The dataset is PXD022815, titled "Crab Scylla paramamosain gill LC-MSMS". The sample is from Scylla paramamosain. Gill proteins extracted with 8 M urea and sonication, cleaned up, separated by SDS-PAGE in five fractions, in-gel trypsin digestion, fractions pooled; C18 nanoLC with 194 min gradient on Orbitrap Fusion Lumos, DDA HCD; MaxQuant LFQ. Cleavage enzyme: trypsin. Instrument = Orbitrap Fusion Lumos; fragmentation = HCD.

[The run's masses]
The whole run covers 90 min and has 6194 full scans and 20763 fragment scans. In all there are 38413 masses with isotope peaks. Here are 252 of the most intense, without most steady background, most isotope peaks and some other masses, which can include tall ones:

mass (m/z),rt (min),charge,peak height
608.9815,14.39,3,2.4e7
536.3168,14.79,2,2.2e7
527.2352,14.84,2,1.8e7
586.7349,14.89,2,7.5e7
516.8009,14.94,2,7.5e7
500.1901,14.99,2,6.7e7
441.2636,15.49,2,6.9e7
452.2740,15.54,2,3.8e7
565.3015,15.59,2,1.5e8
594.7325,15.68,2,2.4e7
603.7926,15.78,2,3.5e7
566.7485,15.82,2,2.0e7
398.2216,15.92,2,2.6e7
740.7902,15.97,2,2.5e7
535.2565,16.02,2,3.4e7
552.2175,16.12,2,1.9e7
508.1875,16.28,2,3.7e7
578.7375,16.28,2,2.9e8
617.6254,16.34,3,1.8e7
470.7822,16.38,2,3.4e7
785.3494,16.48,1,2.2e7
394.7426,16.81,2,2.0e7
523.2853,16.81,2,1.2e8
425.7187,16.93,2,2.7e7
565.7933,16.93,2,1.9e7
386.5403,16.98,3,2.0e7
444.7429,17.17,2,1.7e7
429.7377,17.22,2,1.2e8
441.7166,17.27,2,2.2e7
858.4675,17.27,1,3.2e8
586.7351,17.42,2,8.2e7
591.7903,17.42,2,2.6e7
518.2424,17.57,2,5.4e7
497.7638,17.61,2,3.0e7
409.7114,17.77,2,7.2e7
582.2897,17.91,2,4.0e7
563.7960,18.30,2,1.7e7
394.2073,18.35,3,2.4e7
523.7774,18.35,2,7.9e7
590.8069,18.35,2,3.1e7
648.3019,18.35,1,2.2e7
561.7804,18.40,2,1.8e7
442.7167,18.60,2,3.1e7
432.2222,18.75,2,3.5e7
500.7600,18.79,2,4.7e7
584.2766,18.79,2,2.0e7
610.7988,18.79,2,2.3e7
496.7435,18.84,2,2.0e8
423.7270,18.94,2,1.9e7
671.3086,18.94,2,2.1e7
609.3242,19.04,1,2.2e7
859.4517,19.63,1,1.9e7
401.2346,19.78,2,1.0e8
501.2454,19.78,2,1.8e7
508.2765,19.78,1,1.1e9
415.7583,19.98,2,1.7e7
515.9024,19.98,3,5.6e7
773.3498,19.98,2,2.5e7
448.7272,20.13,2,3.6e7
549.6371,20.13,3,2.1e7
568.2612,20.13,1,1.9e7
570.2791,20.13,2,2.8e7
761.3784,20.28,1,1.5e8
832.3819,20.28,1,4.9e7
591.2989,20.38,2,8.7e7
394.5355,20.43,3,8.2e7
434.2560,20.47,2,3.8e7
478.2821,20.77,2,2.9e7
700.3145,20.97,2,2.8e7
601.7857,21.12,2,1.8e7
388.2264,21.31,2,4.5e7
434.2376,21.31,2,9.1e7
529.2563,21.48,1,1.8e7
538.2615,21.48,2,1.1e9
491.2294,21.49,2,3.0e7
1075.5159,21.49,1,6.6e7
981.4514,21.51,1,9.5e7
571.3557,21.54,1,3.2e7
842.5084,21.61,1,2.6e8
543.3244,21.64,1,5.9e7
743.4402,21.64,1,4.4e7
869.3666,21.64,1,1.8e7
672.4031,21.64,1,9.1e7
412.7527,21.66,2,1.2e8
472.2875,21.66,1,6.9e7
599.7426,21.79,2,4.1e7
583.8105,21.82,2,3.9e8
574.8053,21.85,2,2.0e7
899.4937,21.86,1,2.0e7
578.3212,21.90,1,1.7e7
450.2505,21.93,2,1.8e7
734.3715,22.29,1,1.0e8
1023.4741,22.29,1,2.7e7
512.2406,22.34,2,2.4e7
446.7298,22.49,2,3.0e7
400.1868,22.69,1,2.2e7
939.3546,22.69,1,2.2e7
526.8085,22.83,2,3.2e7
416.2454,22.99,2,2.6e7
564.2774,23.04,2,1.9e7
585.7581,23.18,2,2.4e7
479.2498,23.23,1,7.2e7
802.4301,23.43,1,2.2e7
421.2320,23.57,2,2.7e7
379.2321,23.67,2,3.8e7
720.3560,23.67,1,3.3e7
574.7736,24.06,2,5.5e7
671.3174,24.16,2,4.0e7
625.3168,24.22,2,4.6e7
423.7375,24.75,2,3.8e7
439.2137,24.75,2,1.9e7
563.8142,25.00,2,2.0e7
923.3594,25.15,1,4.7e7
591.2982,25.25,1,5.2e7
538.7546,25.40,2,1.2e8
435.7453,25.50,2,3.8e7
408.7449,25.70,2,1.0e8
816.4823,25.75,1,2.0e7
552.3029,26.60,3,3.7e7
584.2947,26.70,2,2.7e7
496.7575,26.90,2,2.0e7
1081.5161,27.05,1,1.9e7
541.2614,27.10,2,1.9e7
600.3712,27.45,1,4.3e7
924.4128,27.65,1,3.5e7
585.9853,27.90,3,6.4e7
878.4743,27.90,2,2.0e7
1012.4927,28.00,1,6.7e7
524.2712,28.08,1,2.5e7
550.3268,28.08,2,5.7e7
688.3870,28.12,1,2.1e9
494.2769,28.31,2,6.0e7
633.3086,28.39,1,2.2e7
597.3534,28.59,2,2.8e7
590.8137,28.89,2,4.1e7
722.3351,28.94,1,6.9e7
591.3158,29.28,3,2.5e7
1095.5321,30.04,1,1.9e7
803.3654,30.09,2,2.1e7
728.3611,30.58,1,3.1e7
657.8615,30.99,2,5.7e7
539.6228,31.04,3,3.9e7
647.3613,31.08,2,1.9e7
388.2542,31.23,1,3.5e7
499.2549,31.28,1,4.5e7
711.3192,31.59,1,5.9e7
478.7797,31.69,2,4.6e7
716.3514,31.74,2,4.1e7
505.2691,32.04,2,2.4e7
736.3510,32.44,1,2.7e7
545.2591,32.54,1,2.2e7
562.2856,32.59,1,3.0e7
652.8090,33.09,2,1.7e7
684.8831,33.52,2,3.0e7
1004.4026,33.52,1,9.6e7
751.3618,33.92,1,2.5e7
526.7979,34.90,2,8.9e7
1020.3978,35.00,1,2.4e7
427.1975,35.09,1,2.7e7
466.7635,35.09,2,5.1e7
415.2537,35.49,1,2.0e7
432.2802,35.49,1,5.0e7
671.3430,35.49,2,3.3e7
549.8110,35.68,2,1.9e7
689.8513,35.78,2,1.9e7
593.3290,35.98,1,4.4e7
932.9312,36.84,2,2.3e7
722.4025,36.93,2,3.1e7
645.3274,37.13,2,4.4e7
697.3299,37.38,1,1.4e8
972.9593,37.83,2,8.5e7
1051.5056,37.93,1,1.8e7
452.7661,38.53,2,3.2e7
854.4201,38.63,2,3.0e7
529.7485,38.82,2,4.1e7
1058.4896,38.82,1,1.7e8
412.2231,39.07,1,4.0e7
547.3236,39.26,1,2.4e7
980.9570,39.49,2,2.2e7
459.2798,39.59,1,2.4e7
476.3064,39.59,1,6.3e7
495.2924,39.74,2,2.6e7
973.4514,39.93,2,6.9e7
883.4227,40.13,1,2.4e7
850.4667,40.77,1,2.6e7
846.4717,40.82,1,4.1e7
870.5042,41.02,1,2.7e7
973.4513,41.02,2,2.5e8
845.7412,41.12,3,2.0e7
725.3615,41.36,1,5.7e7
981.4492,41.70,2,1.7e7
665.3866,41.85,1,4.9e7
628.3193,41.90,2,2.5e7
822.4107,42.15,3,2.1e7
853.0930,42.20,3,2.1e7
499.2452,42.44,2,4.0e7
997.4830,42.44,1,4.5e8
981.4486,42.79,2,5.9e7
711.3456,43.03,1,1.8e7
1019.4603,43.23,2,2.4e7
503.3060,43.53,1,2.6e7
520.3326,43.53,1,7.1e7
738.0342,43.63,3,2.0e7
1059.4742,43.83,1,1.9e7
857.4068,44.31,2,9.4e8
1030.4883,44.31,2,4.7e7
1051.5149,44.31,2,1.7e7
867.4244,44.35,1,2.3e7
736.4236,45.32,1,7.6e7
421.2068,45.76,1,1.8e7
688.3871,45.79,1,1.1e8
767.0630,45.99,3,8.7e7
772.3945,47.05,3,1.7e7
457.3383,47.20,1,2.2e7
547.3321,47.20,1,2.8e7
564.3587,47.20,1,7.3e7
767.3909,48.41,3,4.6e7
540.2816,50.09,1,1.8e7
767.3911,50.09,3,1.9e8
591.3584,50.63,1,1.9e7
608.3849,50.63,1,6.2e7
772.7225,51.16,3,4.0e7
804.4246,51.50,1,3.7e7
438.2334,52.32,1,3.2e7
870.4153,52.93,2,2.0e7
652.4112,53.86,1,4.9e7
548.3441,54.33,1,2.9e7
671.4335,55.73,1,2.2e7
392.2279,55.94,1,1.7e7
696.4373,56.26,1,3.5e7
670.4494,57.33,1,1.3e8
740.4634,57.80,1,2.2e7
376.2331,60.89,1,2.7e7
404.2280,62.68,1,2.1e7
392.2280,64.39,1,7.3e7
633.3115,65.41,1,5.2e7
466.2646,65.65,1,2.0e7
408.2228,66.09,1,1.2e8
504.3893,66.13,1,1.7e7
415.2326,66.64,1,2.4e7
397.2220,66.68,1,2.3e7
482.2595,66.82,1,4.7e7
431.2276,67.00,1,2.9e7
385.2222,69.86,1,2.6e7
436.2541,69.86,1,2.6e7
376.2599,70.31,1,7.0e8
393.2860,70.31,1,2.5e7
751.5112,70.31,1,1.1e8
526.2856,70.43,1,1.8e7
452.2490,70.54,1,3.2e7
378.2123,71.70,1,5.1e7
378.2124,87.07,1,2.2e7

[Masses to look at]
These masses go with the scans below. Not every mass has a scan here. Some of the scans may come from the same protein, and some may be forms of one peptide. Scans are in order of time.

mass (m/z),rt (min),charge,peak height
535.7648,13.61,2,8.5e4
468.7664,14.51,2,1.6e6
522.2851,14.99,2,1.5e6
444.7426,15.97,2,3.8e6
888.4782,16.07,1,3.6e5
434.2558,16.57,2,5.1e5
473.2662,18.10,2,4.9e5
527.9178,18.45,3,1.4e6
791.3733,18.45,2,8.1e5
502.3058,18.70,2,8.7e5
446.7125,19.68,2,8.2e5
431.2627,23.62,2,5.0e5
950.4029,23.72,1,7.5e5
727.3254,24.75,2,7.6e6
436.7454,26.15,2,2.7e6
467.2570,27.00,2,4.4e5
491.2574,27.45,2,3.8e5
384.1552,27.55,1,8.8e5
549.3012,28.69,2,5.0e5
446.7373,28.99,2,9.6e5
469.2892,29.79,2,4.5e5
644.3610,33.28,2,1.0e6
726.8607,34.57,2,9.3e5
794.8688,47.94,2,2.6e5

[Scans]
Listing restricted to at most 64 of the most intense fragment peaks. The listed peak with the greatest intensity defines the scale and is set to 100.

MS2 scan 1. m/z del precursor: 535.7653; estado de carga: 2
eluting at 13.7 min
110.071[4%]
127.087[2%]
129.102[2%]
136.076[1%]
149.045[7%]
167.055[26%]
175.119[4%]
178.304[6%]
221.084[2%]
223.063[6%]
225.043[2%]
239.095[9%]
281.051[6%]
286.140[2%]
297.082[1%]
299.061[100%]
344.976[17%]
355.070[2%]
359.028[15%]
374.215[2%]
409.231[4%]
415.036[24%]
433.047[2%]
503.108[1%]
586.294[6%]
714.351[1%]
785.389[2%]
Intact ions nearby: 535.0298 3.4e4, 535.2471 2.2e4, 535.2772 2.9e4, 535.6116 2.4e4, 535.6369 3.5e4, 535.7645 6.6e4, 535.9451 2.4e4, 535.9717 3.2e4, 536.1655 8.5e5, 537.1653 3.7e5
Top candidate: ADVAQPDQAR
Match confidence: 90%
Source protein: rRNA 2'-O-methyltransferase fibrillarin (O3P69_010486, A0AAW0TTZ0)
Annotated peaks:
175.119: y1
374.215: y3
586.294: y5
714.351: y6
785.389: y7
286.140: b3

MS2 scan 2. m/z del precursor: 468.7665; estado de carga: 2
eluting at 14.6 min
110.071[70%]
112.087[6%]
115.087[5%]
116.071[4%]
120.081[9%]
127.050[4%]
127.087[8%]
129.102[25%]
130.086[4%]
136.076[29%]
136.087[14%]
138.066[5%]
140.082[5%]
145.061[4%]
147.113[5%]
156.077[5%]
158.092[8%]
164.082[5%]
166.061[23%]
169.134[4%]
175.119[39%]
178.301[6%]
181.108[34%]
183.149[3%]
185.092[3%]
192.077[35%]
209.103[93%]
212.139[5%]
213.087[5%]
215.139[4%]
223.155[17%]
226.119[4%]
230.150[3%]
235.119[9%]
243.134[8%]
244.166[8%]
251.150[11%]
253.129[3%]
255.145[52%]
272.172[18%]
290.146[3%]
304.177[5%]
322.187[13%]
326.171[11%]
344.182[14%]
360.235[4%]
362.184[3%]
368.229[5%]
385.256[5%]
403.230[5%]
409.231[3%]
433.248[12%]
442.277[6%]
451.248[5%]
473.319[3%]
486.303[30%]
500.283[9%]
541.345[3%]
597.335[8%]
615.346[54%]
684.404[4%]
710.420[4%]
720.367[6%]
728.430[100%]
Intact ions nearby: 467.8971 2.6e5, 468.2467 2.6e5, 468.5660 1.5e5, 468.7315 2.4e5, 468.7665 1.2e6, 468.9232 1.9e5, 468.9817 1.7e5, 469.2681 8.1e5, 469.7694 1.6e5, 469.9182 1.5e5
Top candidate: AHLETLPR
Match confidence: 99%
Source protein: Cryptocyanin (O3P69_003805, A0AAW0UDB6)
Annotated peaks:
175.119: y1
272.172: y2
385.256: y3
486.303: y4
615.346: y5
728.430: y6
433.248: y7++
209.103: b2
322.187: b3
226.119: b4++
158.092: y1-NH3
255.145: y2-NH3
368.229: y3-NH3
597.335: y5-H2O
710.420: y6-H2O
304.177: b3-H2O
181.108: a2
215.139: int TL
223.155: int HL-CO
243.134: int LE
251.150: int HL
326.171: int LET-H2O
344.182: int LET
110.071: H immonium
112.087: R-NH3 immonium

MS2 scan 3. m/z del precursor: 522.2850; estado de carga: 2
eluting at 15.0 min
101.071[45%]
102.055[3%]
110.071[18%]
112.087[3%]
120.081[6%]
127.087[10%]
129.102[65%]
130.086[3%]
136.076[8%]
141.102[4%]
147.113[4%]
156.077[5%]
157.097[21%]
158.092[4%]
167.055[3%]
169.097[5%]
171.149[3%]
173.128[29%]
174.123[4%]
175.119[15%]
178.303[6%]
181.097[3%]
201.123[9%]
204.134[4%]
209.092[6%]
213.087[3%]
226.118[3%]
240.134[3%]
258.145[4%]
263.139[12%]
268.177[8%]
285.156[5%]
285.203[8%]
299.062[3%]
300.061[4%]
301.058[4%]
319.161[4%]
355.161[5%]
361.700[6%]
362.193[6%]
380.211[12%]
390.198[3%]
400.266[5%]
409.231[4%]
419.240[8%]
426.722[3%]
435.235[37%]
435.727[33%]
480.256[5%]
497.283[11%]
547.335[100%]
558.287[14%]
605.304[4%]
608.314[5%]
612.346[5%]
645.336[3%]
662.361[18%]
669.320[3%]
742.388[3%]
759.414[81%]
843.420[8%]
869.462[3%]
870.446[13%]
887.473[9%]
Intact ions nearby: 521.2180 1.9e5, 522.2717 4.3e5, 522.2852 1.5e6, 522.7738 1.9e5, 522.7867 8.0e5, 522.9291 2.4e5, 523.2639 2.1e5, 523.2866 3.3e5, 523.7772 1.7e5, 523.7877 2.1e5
Top candidate: GVQPDKRPF
Match confidence: 99%
Source protein: Cryptocyanin (O3P69_003805, A0AAW0UDB6)
Annotated peaks:
263.139: y2
419.240: y3
547.335: y4
662.361: y5
759.414: y6
380.211: y6++
887.473: y7
157.097: b2
285.156: b3
645.336: y5-NH3
742.388: y6-NH3
869.462: y7-H2O
870.446: y7-NH3
435.235: y7-H2O++
435.727: y7-NH3++
129.102: a2
213.087: int PD
226.118: int QP
285.203: int KR
497.283: int PDKR
101.071: Q immonium
112.087: R-NH3 immonium
120.081: F immonium

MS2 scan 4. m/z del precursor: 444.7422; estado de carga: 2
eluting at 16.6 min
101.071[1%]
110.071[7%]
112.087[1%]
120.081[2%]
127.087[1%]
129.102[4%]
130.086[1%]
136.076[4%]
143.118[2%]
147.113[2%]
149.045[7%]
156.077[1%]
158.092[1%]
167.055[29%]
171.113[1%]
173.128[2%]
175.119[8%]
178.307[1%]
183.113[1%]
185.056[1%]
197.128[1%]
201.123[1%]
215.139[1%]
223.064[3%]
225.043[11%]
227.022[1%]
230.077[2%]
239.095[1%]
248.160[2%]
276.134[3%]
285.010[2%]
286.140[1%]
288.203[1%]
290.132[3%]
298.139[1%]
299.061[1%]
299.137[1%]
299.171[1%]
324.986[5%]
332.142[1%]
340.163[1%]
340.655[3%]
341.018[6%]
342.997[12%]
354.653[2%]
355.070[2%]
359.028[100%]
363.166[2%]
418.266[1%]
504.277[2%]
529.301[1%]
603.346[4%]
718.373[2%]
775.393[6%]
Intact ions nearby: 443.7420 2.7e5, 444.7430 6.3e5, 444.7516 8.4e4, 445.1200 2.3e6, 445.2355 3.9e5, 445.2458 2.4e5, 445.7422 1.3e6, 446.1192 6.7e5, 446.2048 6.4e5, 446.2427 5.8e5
Top candidate: IGDVTVER
Match confidence: 90%
Source protein: Uncharacterized protein (O3P69_005932, A0AAW0U4Y8)
Annotated peaks:
175.119: y1
504.277: y4
603.346: y5
718.373: y6
775.393: y7
171.113: b2
286.140: b3
158.092: y1-NH3
143.118: a2
112.087: R-NH3 immonium

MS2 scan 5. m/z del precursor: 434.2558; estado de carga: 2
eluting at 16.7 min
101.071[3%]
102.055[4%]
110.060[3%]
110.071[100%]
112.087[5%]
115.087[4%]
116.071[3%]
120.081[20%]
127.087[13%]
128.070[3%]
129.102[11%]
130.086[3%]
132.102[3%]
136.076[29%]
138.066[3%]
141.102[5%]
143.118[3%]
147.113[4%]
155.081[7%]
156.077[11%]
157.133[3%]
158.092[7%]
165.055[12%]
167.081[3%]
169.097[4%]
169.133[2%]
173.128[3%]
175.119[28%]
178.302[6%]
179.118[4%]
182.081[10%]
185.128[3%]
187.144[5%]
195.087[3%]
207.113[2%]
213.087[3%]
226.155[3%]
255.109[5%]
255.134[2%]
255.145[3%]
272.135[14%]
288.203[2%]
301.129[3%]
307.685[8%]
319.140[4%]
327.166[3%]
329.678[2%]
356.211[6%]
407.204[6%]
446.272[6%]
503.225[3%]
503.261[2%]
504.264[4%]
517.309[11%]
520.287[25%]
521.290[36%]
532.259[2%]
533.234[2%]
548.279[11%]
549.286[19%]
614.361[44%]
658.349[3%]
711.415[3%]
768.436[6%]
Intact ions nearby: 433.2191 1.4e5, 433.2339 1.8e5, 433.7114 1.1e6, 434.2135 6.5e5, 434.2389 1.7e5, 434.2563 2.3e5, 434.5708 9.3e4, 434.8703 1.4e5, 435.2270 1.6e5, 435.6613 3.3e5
Top candidate: VGPPASAIR
Match confidence: 99%
Source protein: Uncharacterized protein (O3P69_006101, A0AAW0U781)
Annotated peaks:
175.119: y1
288.203: y2
446.272: y4
517.309: y5
614.361: y6
307.685: y6++
711.415: y7
356.211: y7++
768.436: y8
158.092: y1-NH3
129.102: a2
226.155: a3
327.166: int PASA
112.087: R-NH3 immonium

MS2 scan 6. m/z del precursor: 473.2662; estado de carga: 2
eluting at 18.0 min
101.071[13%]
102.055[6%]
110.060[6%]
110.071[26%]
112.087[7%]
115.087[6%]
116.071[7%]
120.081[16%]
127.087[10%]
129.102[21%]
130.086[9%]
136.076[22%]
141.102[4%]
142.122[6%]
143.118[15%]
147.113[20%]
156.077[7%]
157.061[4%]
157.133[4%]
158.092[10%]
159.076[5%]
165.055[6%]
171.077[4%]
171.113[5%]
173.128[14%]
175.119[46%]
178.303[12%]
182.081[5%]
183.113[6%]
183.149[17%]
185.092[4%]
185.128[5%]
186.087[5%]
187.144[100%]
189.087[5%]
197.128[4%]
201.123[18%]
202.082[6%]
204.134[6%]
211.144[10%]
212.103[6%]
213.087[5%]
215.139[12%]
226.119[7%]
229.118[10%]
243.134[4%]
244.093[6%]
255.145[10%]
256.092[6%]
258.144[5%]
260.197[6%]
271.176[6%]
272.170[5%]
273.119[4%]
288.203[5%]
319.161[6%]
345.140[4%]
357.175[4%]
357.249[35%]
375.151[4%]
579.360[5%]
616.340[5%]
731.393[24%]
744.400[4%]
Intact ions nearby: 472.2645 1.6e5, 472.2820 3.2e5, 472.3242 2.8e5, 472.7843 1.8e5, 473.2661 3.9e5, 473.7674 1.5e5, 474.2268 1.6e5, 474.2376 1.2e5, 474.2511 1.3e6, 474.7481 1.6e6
Top candidate: TISTADPIK
Match confidence: 95%
Source protein: CREG-like beta-barrel domain-containing protein (O3P69_000307, A0AAW0UWT1)
Annotated peaks:
147.113: y1
260.197: y2
357.249: y3
731.393: y7
215.139: b2
129.102: y1-H2O
130.086: y1-NH3
197.128: b2-H2O
187.144: a2
375.151: int STAD

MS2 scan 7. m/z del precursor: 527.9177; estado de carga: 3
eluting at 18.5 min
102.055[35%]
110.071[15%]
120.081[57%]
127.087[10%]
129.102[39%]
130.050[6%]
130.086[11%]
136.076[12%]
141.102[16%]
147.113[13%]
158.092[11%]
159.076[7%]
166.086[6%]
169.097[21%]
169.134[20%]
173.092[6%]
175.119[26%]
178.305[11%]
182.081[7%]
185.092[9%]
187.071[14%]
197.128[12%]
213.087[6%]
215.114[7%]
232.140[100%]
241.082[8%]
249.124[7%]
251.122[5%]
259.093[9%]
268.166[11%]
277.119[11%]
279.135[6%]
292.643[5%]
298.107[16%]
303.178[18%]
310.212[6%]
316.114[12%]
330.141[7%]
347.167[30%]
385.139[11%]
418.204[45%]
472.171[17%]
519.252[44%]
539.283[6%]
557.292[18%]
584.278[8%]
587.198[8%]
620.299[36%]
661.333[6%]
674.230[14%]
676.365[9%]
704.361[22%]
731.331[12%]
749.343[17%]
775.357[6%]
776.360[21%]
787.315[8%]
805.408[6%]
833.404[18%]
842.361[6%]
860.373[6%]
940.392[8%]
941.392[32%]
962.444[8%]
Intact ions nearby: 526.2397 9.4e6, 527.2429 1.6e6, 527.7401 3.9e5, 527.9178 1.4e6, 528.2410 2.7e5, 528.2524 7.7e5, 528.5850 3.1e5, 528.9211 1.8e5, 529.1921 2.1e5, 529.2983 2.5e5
Top candidate: KLGEEFEETTADGR
Match confidence: 99%
Source protein: Lipocalin/cytosolic fatty-acid binding domain-containing protein (O3P69_004088, A0AAW0UKM2)
Annotated peaks:
175.119: y1
232.140: y2
347.167: y3
418.204: y4
519.252: y5
620.299: y6
749.343: y7
557.292: b5
704.361: b6
833.404: b7
962.444: b8
158.092: y1-NH3
215.114: y2-NH3
330.141: y3-NH3
251.122: y5-H2O++
731.331: y7-H2O
860.373: y8-H2O
141.102: b3-H2O++
539.283: b5-H2O
676.365: a6
805.408: a7
159.076: int GE-CO
173.092: int TA
187.071: int GE
241.082: int EE-H2O
249.124: int EF-CO
259.093: int EE
277.119: int EF
316.114: int GEE
102.055: E immonium
120.081: F immonium

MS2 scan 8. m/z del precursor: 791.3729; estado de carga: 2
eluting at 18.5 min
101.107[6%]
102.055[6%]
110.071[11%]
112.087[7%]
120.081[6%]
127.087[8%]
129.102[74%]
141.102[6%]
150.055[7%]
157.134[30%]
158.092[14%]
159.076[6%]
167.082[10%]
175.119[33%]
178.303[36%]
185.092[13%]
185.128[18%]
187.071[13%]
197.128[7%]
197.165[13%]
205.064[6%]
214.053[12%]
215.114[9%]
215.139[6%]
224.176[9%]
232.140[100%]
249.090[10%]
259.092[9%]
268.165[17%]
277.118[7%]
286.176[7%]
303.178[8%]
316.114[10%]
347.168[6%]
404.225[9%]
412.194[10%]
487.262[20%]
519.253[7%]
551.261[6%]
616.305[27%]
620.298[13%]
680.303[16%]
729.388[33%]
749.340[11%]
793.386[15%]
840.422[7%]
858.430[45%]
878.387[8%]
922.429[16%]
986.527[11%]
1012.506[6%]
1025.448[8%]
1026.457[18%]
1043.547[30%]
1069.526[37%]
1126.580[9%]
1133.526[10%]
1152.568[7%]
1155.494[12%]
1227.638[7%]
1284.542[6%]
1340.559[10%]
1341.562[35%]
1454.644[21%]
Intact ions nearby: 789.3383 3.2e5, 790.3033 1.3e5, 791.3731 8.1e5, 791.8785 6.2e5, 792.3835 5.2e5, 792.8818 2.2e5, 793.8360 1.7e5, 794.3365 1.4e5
The same neutral mass as scan 7, in a different charge state and at about the same time. Recurring here: that scan's y1, y2, y3, y5, y6 and y7.
Top candidate: KLGEEFEETTADGR
Match confidence: 99%
Source protein: Lipocalin/cytosolic fatty-acid binding domain-containing protein (O3P69_004088, A0AAW0UKM2)
Annotated peaks:
175.119: y1
232.140: y2
347.168: y3
519.253: y5
620.298: y6
749.340: y7
878.387: y8
1025.448: y9
1340.559: y12
158.092: y1-NH3
215.114: y2-NH3
224.176: b2-H2O
101.107: a1
316.114: int GEE
102.055: E immonium
112.087: R-NH3 immonium
120.081: F immonium

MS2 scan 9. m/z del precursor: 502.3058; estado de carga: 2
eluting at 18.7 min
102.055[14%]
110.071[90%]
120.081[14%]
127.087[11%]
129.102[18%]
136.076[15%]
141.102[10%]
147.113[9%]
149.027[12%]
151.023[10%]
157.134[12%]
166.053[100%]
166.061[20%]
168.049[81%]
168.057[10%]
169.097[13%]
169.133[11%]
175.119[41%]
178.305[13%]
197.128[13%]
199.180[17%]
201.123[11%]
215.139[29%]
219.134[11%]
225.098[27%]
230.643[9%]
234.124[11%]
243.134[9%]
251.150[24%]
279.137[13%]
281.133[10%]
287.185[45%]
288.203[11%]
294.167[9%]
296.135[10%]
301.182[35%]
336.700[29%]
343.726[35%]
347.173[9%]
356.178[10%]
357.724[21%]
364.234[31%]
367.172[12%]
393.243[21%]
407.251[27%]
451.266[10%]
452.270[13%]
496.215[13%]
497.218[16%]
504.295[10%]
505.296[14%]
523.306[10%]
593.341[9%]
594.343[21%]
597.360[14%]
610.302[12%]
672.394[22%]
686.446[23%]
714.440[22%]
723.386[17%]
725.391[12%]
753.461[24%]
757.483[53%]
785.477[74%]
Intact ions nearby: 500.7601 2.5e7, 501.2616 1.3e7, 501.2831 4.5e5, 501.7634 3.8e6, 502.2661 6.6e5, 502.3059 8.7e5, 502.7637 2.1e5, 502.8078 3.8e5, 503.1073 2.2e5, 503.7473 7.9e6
Top candidate: IHRPPIALS
Match confidence: 99%
Source protein: Large ribosomal subunit protein eL18 (O3P69_004896, A0AAW0UBG5)
Annotated peaks:
219.134: y2
597.360: y6
753.461: y7
251.150: b2
407.251: b3
301.182: b5++
714.440: b6
357.724: b6++
785.477: b7
393.243: b7++
201.123: y2-H2O
686.446: a6
757.483: a7
110.071: H immonium

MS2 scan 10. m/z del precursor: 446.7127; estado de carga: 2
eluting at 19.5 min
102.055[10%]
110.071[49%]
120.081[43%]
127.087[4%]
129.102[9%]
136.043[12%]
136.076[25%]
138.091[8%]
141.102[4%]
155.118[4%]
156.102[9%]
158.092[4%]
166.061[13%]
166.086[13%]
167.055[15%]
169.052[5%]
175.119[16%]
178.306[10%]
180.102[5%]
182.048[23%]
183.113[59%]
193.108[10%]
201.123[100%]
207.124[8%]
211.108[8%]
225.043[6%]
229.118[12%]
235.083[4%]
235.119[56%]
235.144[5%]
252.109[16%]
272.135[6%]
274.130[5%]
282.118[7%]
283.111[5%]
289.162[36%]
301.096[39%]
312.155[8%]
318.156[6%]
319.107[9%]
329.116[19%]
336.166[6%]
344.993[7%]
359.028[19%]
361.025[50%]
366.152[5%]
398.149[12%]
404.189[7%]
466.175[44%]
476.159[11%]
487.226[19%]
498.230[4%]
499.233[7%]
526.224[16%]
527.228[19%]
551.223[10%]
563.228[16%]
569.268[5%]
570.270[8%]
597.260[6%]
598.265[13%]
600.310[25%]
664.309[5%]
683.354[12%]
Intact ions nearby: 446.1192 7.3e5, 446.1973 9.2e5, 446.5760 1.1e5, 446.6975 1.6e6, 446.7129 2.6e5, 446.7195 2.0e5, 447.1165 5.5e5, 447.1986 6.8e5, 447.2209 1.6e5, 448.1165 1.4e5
Top candidate: DLLM(+15.99)DNR
Match confidence: 85%
Source protein: CREG-like beta-barrel domain-containing protein (O3P69_000307, A0AAW0UWT1)
Annotated peaks:
175.119: y1
289.162: y2
404.189: y3
551.223: y4
664.309: y5
229.118: b2
158.092: y1-NH3
272.135: y2-NH3
487.226: y4-CH4SO
600.310: y5-CH4SO
211.108: b2-H2O
201.123: a2

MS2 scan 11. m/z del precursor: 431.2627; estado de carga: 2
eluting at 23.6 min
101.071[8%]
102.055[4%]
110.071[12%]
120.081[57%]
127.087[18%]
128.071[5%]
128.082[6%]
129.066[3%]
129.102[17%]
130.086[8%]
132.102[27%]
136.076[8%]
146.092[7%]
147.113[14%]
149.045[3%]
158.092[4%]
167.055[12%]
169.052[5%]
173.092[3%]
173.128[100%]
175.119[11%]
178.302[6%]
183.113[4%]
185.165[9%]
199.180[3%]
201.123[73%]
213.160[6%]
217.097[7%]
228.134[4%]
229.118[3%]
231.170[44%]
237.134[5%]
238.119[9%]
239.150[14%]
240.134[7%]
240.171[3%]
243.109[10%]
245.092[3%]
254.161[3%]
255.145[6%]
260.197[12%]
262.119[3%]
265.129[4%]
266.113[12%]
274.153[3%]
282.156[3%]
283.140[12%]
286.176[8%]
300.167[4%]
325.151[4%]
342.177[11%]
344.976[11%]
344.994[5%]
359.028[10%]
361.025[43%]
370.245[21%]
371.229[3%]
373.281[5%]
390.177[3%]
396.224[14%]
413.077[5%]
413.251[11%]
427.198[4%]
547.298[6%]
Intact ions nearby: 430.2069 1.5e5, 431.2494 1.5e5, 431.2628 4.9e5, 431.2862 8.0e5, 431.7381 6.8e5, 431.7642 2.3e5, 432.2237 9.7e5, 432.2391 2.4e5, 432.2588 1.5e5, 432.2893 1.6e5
Top candidate: FNQVILK
Match confidence: 45%
Source protein: Large ribosomal subunit protein eL18 (O3P69_004896, A0AAW0UBG5), if the peptide is right
Annotated peaks:
147.113: y1
260.197: y2
373.281: y3
262.119: b2
390.177: b3
129.102: y1-H2O
130.086: y1-NH3
245.092: b2-NH3
101.071: Q immonium
120.081: F immonium

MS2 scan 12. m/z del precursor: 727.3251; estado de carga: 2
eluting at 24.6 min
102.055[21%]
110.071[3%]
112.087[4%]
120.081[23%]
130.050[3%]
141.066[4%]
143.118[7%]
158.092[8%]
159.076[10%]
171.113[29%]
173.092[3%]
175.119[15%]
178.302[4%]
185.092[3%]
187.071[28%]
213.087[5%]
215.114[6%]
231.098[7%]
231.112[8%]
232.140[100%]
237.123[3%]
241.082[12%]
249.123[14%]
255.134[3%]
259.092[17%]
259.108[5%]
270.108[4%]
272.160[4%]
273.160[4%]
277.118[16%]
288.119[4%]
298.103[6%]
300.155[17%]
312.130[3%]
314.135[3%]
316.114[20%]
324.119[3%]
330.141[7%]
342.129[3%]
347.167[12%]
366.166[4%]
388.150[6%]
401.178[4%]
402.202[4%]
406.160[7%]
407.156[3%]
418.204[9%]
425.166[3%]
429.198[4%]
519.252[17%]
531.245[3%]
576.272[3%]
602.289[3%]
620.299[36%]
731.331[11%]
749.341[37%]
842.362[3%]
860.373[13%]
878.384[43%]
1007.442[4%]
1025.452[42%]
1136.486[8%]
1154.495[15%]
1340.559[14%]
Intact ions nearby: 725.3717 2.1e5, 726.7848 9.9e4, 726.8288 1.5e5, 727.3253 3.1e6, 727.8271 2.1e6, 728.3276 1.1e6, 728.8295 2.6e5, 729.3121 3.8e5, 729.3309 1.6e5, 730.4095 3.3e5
Compared with scan 8, this peptide measures about 128.10 Da lighter. Recurring here: that scan's y2, y3, y5, y6, y7, y8, y9 and y12.
Top candidate: LGEEFEETTADGR
Match confidence: 99%
Source protein: Lipocalin/cytosolic fatty-acid binding domain-containing protein (O3P69_004088, A0AAW0UKM2)
Annotated peaks:
175.119: y1
232.140: y2
347.167: y3
418.204: y4
519.252: y5
620.299: y6
749.341: y7
878.384: y8
1025.452: y9
1154.495: y10
1340.559: y12
171.113: b2
300.155: b3
429.198: b4
158.092: y1-NH3
215.114: y2-NH3
330.141: y3-NH3
401.178: y4-NH3
602.289: y6-H2O
731.331: y7-H2O
366.166: y7-H2O++
860.373: y8-H2O
1007.442: y9-H2O
1136.486: y10-H2O
143.118: a2
272.160: a3
159.076: int GE-CO
173.092: int TA
187.071: int GE
213.087: int ET-H2O
231.098: int ET
241.082: int EE-H2O
249.123: int EF-CO
259.092: int EE
259.108: int EF-H2O
270.108: int TAD-H2O
277.118: int EF
288.119: int TAD
298.103: int GEE-H2O
316.114: int GEE
388.150: int EEF-H2O
406.160: int EEF
102.055: E immonium
112.087: R-NH3 immonium
120.081: F immonium

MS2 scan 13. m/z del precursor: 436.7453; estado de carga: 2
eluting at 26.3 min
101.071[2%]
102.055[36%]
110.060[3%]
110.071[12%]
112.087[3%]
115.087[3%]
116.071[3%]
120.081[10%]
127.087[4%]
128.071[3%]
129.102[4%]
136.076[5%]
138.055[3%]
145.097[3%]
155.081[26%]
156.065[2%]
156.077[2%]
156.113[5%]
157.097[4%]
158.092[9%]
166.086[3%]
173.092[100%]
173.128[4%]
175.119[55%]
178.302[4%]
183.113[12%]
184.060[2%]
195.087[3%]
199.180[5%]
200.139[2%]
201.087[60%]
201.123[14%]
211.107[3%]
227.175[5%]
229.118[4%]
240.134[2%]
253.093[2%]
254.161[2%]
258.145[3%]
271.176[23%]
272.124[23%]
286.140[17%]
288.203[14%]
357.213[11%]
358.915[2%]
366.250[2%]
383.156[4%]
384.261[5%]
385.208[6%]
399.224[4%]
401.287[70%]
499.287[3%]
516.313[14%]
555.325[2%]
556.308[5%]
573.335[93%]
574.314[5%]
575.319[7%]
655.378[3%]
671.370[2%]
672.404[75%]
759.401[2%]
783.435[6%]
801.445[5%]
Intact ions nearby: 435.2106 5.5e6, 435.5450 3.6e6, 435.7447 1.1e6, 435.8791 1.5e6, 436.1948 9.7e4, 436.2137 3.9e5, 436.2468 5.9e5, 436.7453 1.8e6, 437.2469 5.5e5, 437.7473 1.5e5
Top candidate: AEVGDILR
Match confidence: 99%
Source protein: Uncharacterized protein (D2DT08)
Annotated peaks:
175.119: y1
288.203: y2
401.287: y3
516.313: y4
573.335: y5
672.404: y6
801.445: y7
201.087: b2
158.092: y1-NH3
271.176: y2-NH3
384.261: y3-NH3
499.287: y4-NH3
555.325: y5-H2O
556.308: y5-NH3
655.378: y6-NH3
783.435: y7-H2O
173.092: a2
129.102: int VG-CO
157.097: int VG
199.180: int IL-CO
201.123: int EV-CO
211.107: int EV-H2O
227.175: int IL
229.118: int EV
272.124: int VGD
286.140: int EVG
385.208: int VGDI
399.224: int GDIL
102.055: E immonium
112.087: R-NH3 immonium

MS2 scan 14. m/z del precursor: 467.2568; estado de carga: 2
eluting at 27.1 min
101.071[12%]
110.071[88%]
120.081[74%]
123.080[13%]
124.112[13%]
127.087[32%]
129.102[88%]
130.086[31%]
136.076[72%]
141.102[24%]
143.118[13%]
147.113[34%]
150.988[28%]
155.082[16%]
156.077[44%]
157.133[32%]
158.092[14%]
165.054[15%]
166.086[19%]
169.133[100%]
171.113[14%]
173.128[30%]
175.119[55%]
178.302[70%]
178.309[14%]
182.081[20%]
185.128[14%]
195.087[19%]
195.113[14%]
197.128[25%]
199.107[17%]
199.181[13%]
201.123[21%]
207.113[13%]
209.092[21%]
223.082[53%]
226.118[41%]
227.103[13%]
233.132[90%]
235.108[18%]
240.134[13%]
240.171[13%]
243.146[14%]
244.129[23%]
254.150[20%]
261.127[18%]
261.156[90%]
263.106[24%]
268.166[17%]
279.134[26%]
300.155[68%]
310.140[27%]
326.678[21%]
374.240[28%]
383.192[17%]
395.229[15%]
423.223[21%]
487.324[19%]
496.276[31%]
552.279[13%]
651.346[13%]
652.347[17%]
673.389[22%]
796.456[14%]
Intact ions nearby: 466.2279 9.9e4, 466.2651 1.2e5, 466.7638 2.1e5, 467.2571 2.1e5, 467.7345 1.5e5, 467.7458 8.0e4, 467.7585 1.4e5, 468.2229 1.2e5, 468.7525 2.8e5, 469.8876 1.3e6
Top candidate: M(+15.99)LADLINK
Match confidence: 99%
Source protein: Uncharacterized protein (D2DT08)
Annotated peaks:
147.113: y1
261.156: y2
374.240: y3
487.324: y4
673.389: y6
261.127: b2
129.102: y1-H2O
130.086: y1-NH3
243.146: y2-H2O
244.129: y2-NH3
197.128: b2-CH4SO
268.166: b3-CH4SO
383.192: b4-CH4SO
496.276: b5-CH4SO
233.132: a2

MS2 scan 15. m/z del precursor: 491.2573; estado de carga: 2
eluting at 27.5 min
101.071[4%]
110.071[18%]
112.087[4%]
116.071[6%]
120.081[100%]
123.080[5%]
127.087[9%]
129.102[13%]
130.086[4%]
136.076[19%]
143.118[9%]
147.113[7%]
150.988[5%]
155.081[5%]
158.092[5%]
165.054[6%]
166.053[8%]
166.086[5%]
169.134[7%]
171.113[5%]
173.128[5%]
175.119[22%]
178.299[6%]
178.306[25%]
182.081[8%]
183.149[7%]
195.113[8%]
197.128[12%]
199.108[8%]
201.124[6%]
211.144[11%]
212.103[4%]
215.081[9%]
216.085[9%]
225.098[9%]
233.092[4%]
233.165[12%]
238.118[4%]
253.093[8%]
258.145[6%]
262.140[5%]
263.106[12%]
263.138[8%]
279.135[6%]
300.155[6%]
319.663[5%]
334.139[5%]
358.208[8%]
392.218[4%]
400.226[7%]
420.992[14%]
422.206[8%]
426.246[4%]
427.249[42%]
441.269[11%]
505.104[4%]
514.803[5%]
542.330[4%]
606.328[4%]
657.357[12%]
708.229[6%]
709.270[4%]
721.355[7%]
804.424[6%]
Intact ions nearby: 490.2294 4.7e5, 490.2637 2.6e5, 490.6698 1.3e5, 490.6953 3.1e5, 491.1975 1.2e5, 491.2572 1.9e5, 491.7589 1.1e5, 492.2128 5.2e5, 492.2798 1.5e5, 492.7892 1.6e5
Top candidate: IFDALM(+15.99)QK
Match confidence: 95%
Source protein: C-type lectin domain-containing protein (O3P69_020344, A0AAW0TM25)
Annotated peaks:
147.113: y1
422.206: y3
606.328: y5
721.355: y6
129.102: y1-H2O
130.086: y1-NH3
258.145: y2-NH3
358.208: y3-CH4SO
542.330: y5-CH4SO
657.357: y6-CH4SO
804.424: y7-CH4SO
233.165: a2
300.155: int DAL
334.139: int FDA
101.071: Q immonium
120.081: F immonium

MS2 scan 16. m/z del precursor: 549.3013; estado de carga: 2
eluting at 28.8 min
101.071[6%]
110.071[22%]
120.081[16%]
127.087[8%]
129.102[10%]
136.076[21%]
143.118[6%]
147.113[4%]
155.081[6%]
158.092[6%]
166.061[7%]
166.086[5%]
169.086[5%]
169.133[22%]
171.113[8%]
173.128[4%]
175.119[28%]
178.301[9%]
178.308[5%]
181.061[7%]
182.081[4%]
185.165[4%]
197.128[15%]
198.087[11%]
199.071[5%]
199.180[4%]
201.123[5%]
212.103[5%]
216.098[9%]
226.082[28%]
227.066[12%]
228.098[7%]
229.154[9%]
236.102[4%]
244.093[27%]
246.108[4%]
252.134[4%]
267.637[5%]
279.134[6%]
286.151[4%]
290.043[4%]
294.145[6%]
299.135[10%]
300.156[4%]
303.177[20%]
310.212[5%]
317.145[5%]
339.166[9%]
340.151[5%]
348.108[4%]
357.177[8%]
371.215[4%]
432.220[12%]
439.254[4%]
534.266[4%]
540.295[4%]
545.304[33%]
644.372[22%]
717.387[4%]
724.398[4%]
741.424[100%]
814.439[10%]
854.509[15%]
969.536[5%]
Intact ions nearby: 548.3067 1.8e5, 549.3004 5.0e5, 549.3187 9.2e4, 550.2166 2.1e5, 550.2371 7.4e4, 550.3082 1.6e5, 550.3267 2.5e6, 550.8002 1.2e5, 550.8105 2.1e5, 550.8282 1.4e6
Top candidate: QDLPVIEGAR
Match confidence: 99%
Source protein: Uncharacterized protein (O3P69_015509, A0AAW0T7G6)
Annotated peaks:
175.119: y1
303.177: y3
432.220: y4
545.304: y5
644.372: y6
741.424: y7
371.215: y7++
854.509: y8
969.536: y9
244.093: b2
357.177: b3
158.092: y1-NH3
286.151: y3-NH3
724.398: y7-NH3
226.082: b2-H2O
227.066: b2-NH3
339.166: b3-H2O
340.151: b3-NH3
101.071: a1
216.098: a2
540.295: p-H2O++
169.133: int PV-CO
197.128: int PV
300.156: int IEG
310.212: int LPV
439.254: int PVIE

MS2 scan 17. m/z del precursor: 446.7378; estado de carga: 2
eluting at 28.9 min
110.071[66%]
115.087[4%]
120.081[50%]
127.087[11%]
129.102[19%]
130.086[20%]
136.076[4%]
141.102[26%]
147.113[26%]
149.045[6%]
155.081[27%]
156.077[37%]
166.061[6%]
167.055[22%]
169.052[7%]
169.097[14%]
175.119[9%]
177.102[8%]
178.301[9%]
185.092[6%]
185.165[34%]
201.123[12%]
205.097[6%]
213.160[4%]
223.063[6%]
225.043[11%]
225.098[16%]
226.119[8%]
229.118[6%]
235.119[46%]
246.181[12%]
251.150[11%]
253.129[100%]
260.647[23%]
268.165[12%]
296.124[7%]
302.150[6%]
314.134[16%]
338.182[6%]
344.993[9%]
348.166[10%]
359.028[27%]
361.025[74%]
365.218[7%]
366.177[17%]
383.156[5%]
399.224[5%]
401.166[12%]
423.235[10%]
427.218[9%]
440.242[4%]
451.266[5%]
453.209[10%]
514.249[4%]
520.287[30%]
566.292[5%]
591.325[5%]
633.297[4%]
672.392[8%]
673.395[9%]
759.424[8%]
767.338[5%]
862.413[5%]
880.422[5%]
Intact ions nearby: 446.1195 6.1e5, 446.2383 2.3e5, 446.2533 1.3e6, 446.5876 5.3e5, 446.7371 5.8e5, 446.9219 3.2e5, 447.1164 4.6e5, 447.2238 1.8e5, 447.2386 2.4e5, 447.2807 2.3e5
Top candidate: FGPAPGLPH
Match confidence: 99%
Source protein: Large ribosomal subunit protein eL18 (O3P69_004896, A0AAW0UBG5)
Annotated peaks:
156.077: y1
253.129: y2
423.235: y4
520.287: y5
260.647: y5++
591.325: y6
205.097: b2
302.150: b3
235.119: y2-H2O
177.102: a2
226.119: int GPA
268.165: int PGL
365.218: int PGLP
110.071: H immonium
120.081: F immonium

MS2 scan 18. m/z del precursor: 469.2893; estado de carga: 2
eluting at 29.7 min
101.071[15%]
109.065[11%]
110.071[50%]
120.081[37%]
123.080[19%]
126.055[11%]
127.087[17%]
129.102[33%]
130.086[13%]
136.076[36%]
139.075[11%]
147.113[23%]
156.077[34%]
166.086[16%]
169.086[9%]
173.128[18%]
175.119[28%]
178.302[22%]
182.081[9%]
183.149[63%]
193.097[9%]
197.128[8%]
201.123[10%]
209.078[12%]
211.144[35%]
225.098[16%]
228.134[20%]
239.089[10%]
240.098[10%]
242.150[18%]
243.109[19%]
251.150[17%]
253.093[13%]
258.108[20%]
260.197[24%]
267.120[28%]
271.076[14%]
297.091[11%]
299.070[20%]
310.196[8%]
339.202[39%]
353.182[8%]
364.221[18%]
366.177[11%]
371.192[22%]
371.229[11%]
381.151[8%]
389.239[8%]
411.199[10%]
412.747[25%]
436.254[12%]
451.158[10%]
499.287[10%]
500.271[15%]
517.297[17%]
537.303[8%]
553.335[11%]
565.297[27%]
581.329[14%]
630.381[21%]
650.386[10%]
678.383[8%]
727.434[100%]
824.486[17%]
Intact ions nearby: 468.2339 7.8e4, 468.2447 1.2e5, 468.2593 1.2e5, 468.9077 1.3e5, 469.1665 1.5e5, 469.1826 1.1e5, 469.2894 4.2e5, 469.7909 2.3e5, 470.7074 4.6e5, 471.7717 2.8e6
Top candidate: LPPLQELK
Match confidence: 99%
Source protein: Cryptocyanin (O3P69_003805, A0AAW0UDB6)
Annotated peaks:
147.113: y1
260.197: y2
389.239: y3
517.297: y4
630.381: y5
727.434: y6
364.221: y6++
824.486: y7
412.747: y7++
211.144: b2
678.383: b6
129.102: y1-H2O
130.086: y1-NH3
371.229: y3-H2O
499.287: y4-H2O
500.271: y4-NH3
183.149: a2
650.386: a6
339.202: int PLQ
353.182: int LQE-H2O
371.192: int LQE
436.254: int PPLQ
565.297: int PPLQE
581.329: int PLQEL
101.071: Q immonium

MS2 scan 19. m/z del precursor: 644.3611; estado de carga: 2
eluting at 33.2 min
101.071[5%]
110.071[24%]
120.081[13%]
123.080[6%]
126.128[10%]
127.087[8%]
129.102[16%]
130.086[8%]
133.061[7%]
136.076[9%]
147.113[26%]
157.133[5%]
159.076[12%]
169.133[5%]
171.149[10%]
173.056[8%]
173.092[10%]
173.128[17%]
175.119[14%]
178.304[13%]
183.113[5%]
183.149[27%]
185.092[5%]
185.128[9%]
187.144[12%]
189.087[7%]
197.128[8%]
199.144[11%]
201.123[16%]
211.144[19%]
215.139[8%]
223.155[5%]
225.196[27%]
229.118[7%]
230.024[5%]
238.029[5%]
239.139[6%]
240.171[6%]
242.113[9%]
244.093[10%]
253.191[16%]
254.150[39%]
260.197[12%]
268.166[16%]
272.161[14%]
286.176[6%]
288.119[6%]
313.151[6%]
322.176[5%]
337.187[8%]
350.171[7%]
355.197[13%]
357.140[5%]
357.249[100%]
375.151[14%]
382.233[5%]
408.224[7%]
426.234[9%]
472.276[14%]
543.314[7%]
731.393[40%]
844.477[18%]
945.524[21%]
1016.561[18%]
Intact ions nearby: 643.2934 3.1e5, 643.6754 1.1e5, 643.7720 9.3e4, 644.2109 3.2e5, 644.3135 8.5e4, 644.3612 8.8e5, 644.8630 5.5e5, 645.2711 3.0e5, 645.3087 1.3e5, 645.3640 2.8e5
Compared with scan 6, this peptide measures about 342.19 Da heavier. Shared peaks include that scan's y1, y2, y3 and y7.
Top candidate: ASIATISTADPIK
Match confidence: 99%
Source protein: CREG-like beta-barrel domain-containing protein (O3P69_000307, A0AAW0UWT1)
Annotated peaks:
147.113: y1
260.197: y2
357.249: y3
472.276: y4
543.314: y5
731.393: y7
844.477: y8
945.524: y9
1016.561: y10
159.076: b2
272.161: b3
129.102: y1-H2O
130.086: y1-NH3
254.150: b3-H2O
426.234: b5-H2O
157.133: int IA-CO
173.092: int AT
173.128: int SI-CO
183.113: int SI-H2O
183.149: int PI-CO
185.128: int IA
187.144: int TI-CO
189.087: int ST
197.128: int TI-H2O
201.123: int SI
211.144: int PI
215.139: int TI
268.166: int IAT-H2O
286.176: int IAT
288.119: int TAD
375.151: int STAD

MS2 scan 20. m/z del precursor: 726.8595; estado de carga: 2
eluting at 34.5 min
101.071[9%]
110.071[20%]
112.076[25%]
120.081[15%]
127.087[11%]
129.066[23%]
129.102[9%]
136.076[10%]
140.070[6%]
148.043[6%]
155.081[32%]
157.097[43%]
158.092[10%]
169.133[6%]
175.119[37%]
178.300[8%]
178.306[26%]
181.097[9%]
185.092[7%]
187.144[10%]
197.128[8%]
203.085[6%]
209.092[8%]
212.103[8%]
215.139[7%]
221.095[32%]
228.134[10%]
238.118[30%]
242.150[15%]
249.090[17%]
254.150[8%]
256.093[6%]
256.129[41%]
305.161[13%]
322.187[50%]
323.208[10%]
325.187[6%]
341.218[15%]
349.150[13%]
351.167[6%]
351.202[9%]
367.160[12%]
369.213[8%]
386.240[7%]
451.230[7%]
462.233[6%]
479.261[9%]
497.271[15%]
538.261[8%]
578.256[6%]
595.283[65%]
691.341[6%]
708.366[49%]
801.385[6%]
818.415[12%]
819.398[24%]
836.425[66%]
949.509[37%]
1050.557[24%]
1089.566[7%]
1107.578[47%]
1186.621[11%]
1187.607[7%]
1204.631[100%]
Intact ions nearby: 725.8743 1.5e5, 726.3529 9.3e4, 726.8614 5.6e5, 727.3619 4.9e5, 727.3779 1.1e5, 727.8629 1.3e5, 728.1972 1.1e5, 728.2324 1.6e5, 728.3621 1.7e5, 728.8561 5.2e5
Top candidate: M(+15.99)TPGTIQIGSEFR
Match confidence: 99%
Source protein: Uncharacterized protein (D2DT08)
Annotated peaks:
175.119: y1
322.187: y2
451.230: y3
538.261: y4
595.283: y5
708.366: y6
836.425: y7
949.509: y8
1050.557: y9
1107.578: y10
1204.631: y11
249.090: b2
158.092: y1-NH3
305.161: y2-NH3
578.256: y5-NH3
691.341: y6-NH3
818.415: y7-H2O
819.398: y7-NH3
1089.566: y10-H2O
1186.621: y11-H2O
1187.607: y11-NH3
185.092: b2-CH4SO
221.095: a2
127.087: int PG-CO
155.081: int PG
187.144: int TI-CO
197.128: int TI-H2O
215.139: int TI
238.118: int TPG-H2O
242.150: int IQ
256.129: int TPG
369.213: int PGTI
497.271: int PGTIQ
101.071: Q immonium
120.081: F immonium

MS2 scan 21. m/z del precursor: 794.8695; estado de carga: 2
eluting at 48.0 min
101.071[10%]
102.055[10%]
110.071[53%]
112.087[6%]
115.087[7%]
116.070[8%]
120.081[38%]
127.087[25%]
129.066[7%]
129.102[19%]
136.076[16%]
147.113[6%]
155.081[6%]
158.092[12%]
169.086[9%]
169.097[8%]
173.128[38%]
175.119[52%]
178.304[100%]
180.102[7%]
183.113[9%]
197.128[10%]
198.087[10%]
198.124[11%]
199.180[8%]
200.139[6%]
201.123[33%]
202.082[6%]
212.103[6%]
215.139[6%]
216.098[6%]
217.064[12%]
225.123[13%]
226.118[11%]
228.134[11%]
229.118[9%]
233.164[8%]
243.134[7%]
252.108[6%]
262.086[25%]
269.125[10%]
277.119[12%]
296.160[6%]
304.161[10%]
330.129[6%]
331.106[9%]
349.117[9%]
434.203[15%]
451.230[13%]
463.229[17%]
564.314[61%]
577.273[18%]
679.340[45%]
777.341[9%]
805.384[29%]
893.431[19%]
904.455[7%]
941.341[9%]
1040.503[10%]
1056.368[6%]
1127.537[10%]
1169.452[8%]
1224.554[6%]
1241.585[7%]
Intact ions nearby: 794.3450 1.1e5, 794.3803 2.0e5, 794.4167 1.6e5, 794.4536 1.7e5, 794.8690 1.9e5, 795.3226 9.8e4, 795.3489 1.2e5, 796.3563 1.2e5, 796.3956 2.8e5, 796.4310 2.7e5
Top candidate: SIM(+15.99)NSFVN(+0.98)DIFER
Match confidence: 99%
Source protein: Histone H2B (O3P69_018379, A0AAW0SHG6)
Annotated peaks:
175.119: y1
304.161: y2
451.230: y3
564.314: y4
679.340: y5
893.431: y7
1040.503: y8
1127.537: y9
1241.585: y10
201.123: b2
158.092: y1-NH3
434.203: y3-NH3
777.341: y6-NH3
1224.554: y10-NH3
183.113: b2-H2O
173.128: a2
330.129: int VN(+0.98)D
331.106: int M(+15.99)NS-H2O
349.117: int M(+15.99)NS
102.055: E immonium
112.087: R-NH3 immonium
120.081: F immonium

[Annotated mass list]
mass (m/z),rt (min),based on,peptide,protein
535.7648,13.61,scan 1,ADVAQPDQAR,rRNA 2'-O-methyltransferase fibrillarin (A0AAW0TTZ0)
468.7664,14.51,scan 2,AHLETLPR,Cryptocyanin (A0AAW0UDB6)
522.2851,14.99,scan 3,GVQPDKRPF,Cryptocyanin (A0AAW0UDB6)
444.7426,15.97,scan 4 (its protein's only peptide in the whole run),IGDVTVER,Uncharacterized protein (A0AAW0U4Y8) (rests on one peptide)
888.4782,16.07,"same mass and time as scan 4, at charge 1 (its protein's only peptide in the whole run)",IGDVTVER,Uncharacterized protein (A0AAW0U4Y8) (rests on one peptide)
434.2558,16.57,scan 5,VGPPASAIR,Uncharacterized protein (A0AAW0U781)
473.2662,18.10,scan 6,TISTADPIK,CREG-like beta-barrel domain-containing protein (A0AAW0UWT1)
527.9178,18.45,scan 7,KLGEEFEETTADGR,Lipocalin/cytosolic fatty-acid binding domain-containing protein (A0AAW0UKM2)
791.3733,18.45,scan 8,KLGEEFEETTADGR,Lipocalin/cytosolic fatty-acid binding domain-containing protein (A0AAW0UKM2)
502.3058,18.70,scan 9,IHRPPIALS,Large ribosomal subunit protein eL18 (A0AAW0UBG5)
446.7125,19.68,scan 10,DLLM(+15.99)DNR,CREG-like beta-barrel domain-containing protein (A0AAW0UWT1)
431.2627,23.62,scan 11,FNQVILK (only a guess),"Large ribosomal subunit protein eL18 (A0AAW0UBG5), if the peptide is right"
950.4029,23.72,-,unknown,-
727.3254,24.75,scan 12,LGEEFEETTADGR,Lipocalin/cytosolic fatty-acid binding domain-containing protein (A0AAW0UKM2)
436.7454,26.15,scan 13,AEVGDILR,Uncharacterized protein (D2DT08)
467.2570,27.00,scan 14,M(+15.99)LADLINK,Uncharacterized protein (D2DT08)
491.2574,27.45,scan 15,IFDALM(+15.99)QK,C-type lectin domain-containing protein (A0AAW0TM25)
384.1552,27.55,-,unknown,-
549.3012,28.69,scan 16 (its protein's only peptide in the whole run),QDLPVIEGAR,Uncharacterized protein (A0AAW0T7G6) (rests on one peptide)
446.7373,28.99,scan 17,FGPAPGLPH,Large ribosomal subunit protein eL18 (A0AAW0UBG5)
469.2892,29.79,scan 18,LPPLQELK,Cryptocyanin (A0AAW0UDB6)
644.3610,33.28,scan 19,ASIATISTADPIK,CREG-like beta-barrel domain-containing protein (A0AAW0UWT1)
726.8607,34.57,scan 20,M(+15.99)TPGTIQIGSEFR,Uncharacterized protein (D2DT08)
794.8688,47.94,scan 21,SIM(+15.99)NSFVN(+0.98)DIFER,Histone H2B (A0AAW0SHG6)

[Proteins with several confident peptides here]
- Scans 2, 3 and 18: 3 peptides of Cryptocyanin (O3P69_003805, A0AAW0UDB6). These scans cover residues 265-272, 394-401 and 631-639 of its 678 residues.
- Scans 6, 10 and 19: 3 peptides of CREG-like beta-barrel domain-containing protein (O3P69_000307, A0AAW0UWT1). These scans cover residues 91-103 and 138-144 of its 243 residues.
- Scans 7, 8 and 12: 2 peptides of Lipocalin/cytosolic fatty-acid binding domain-containing protein (O3P69_004088, A0AAW0UKM2). These scans cover residues 133-146 of its 204 residues.
- Scans 9 and 17: 2 peptides of Large ribosomal subunit protein eL18 (O3P69_004896, A0AAW0UBG5). These scans cover residues 56-64 and 152-160 of its 188 residues. Scan 11 may belong here too.
- Scans 13, 14 and 20: 3 peptides of Uncharacterized protein (D2DT08). These scans cover residues 29-36, 43-50 and 54-66 of its 121 residues.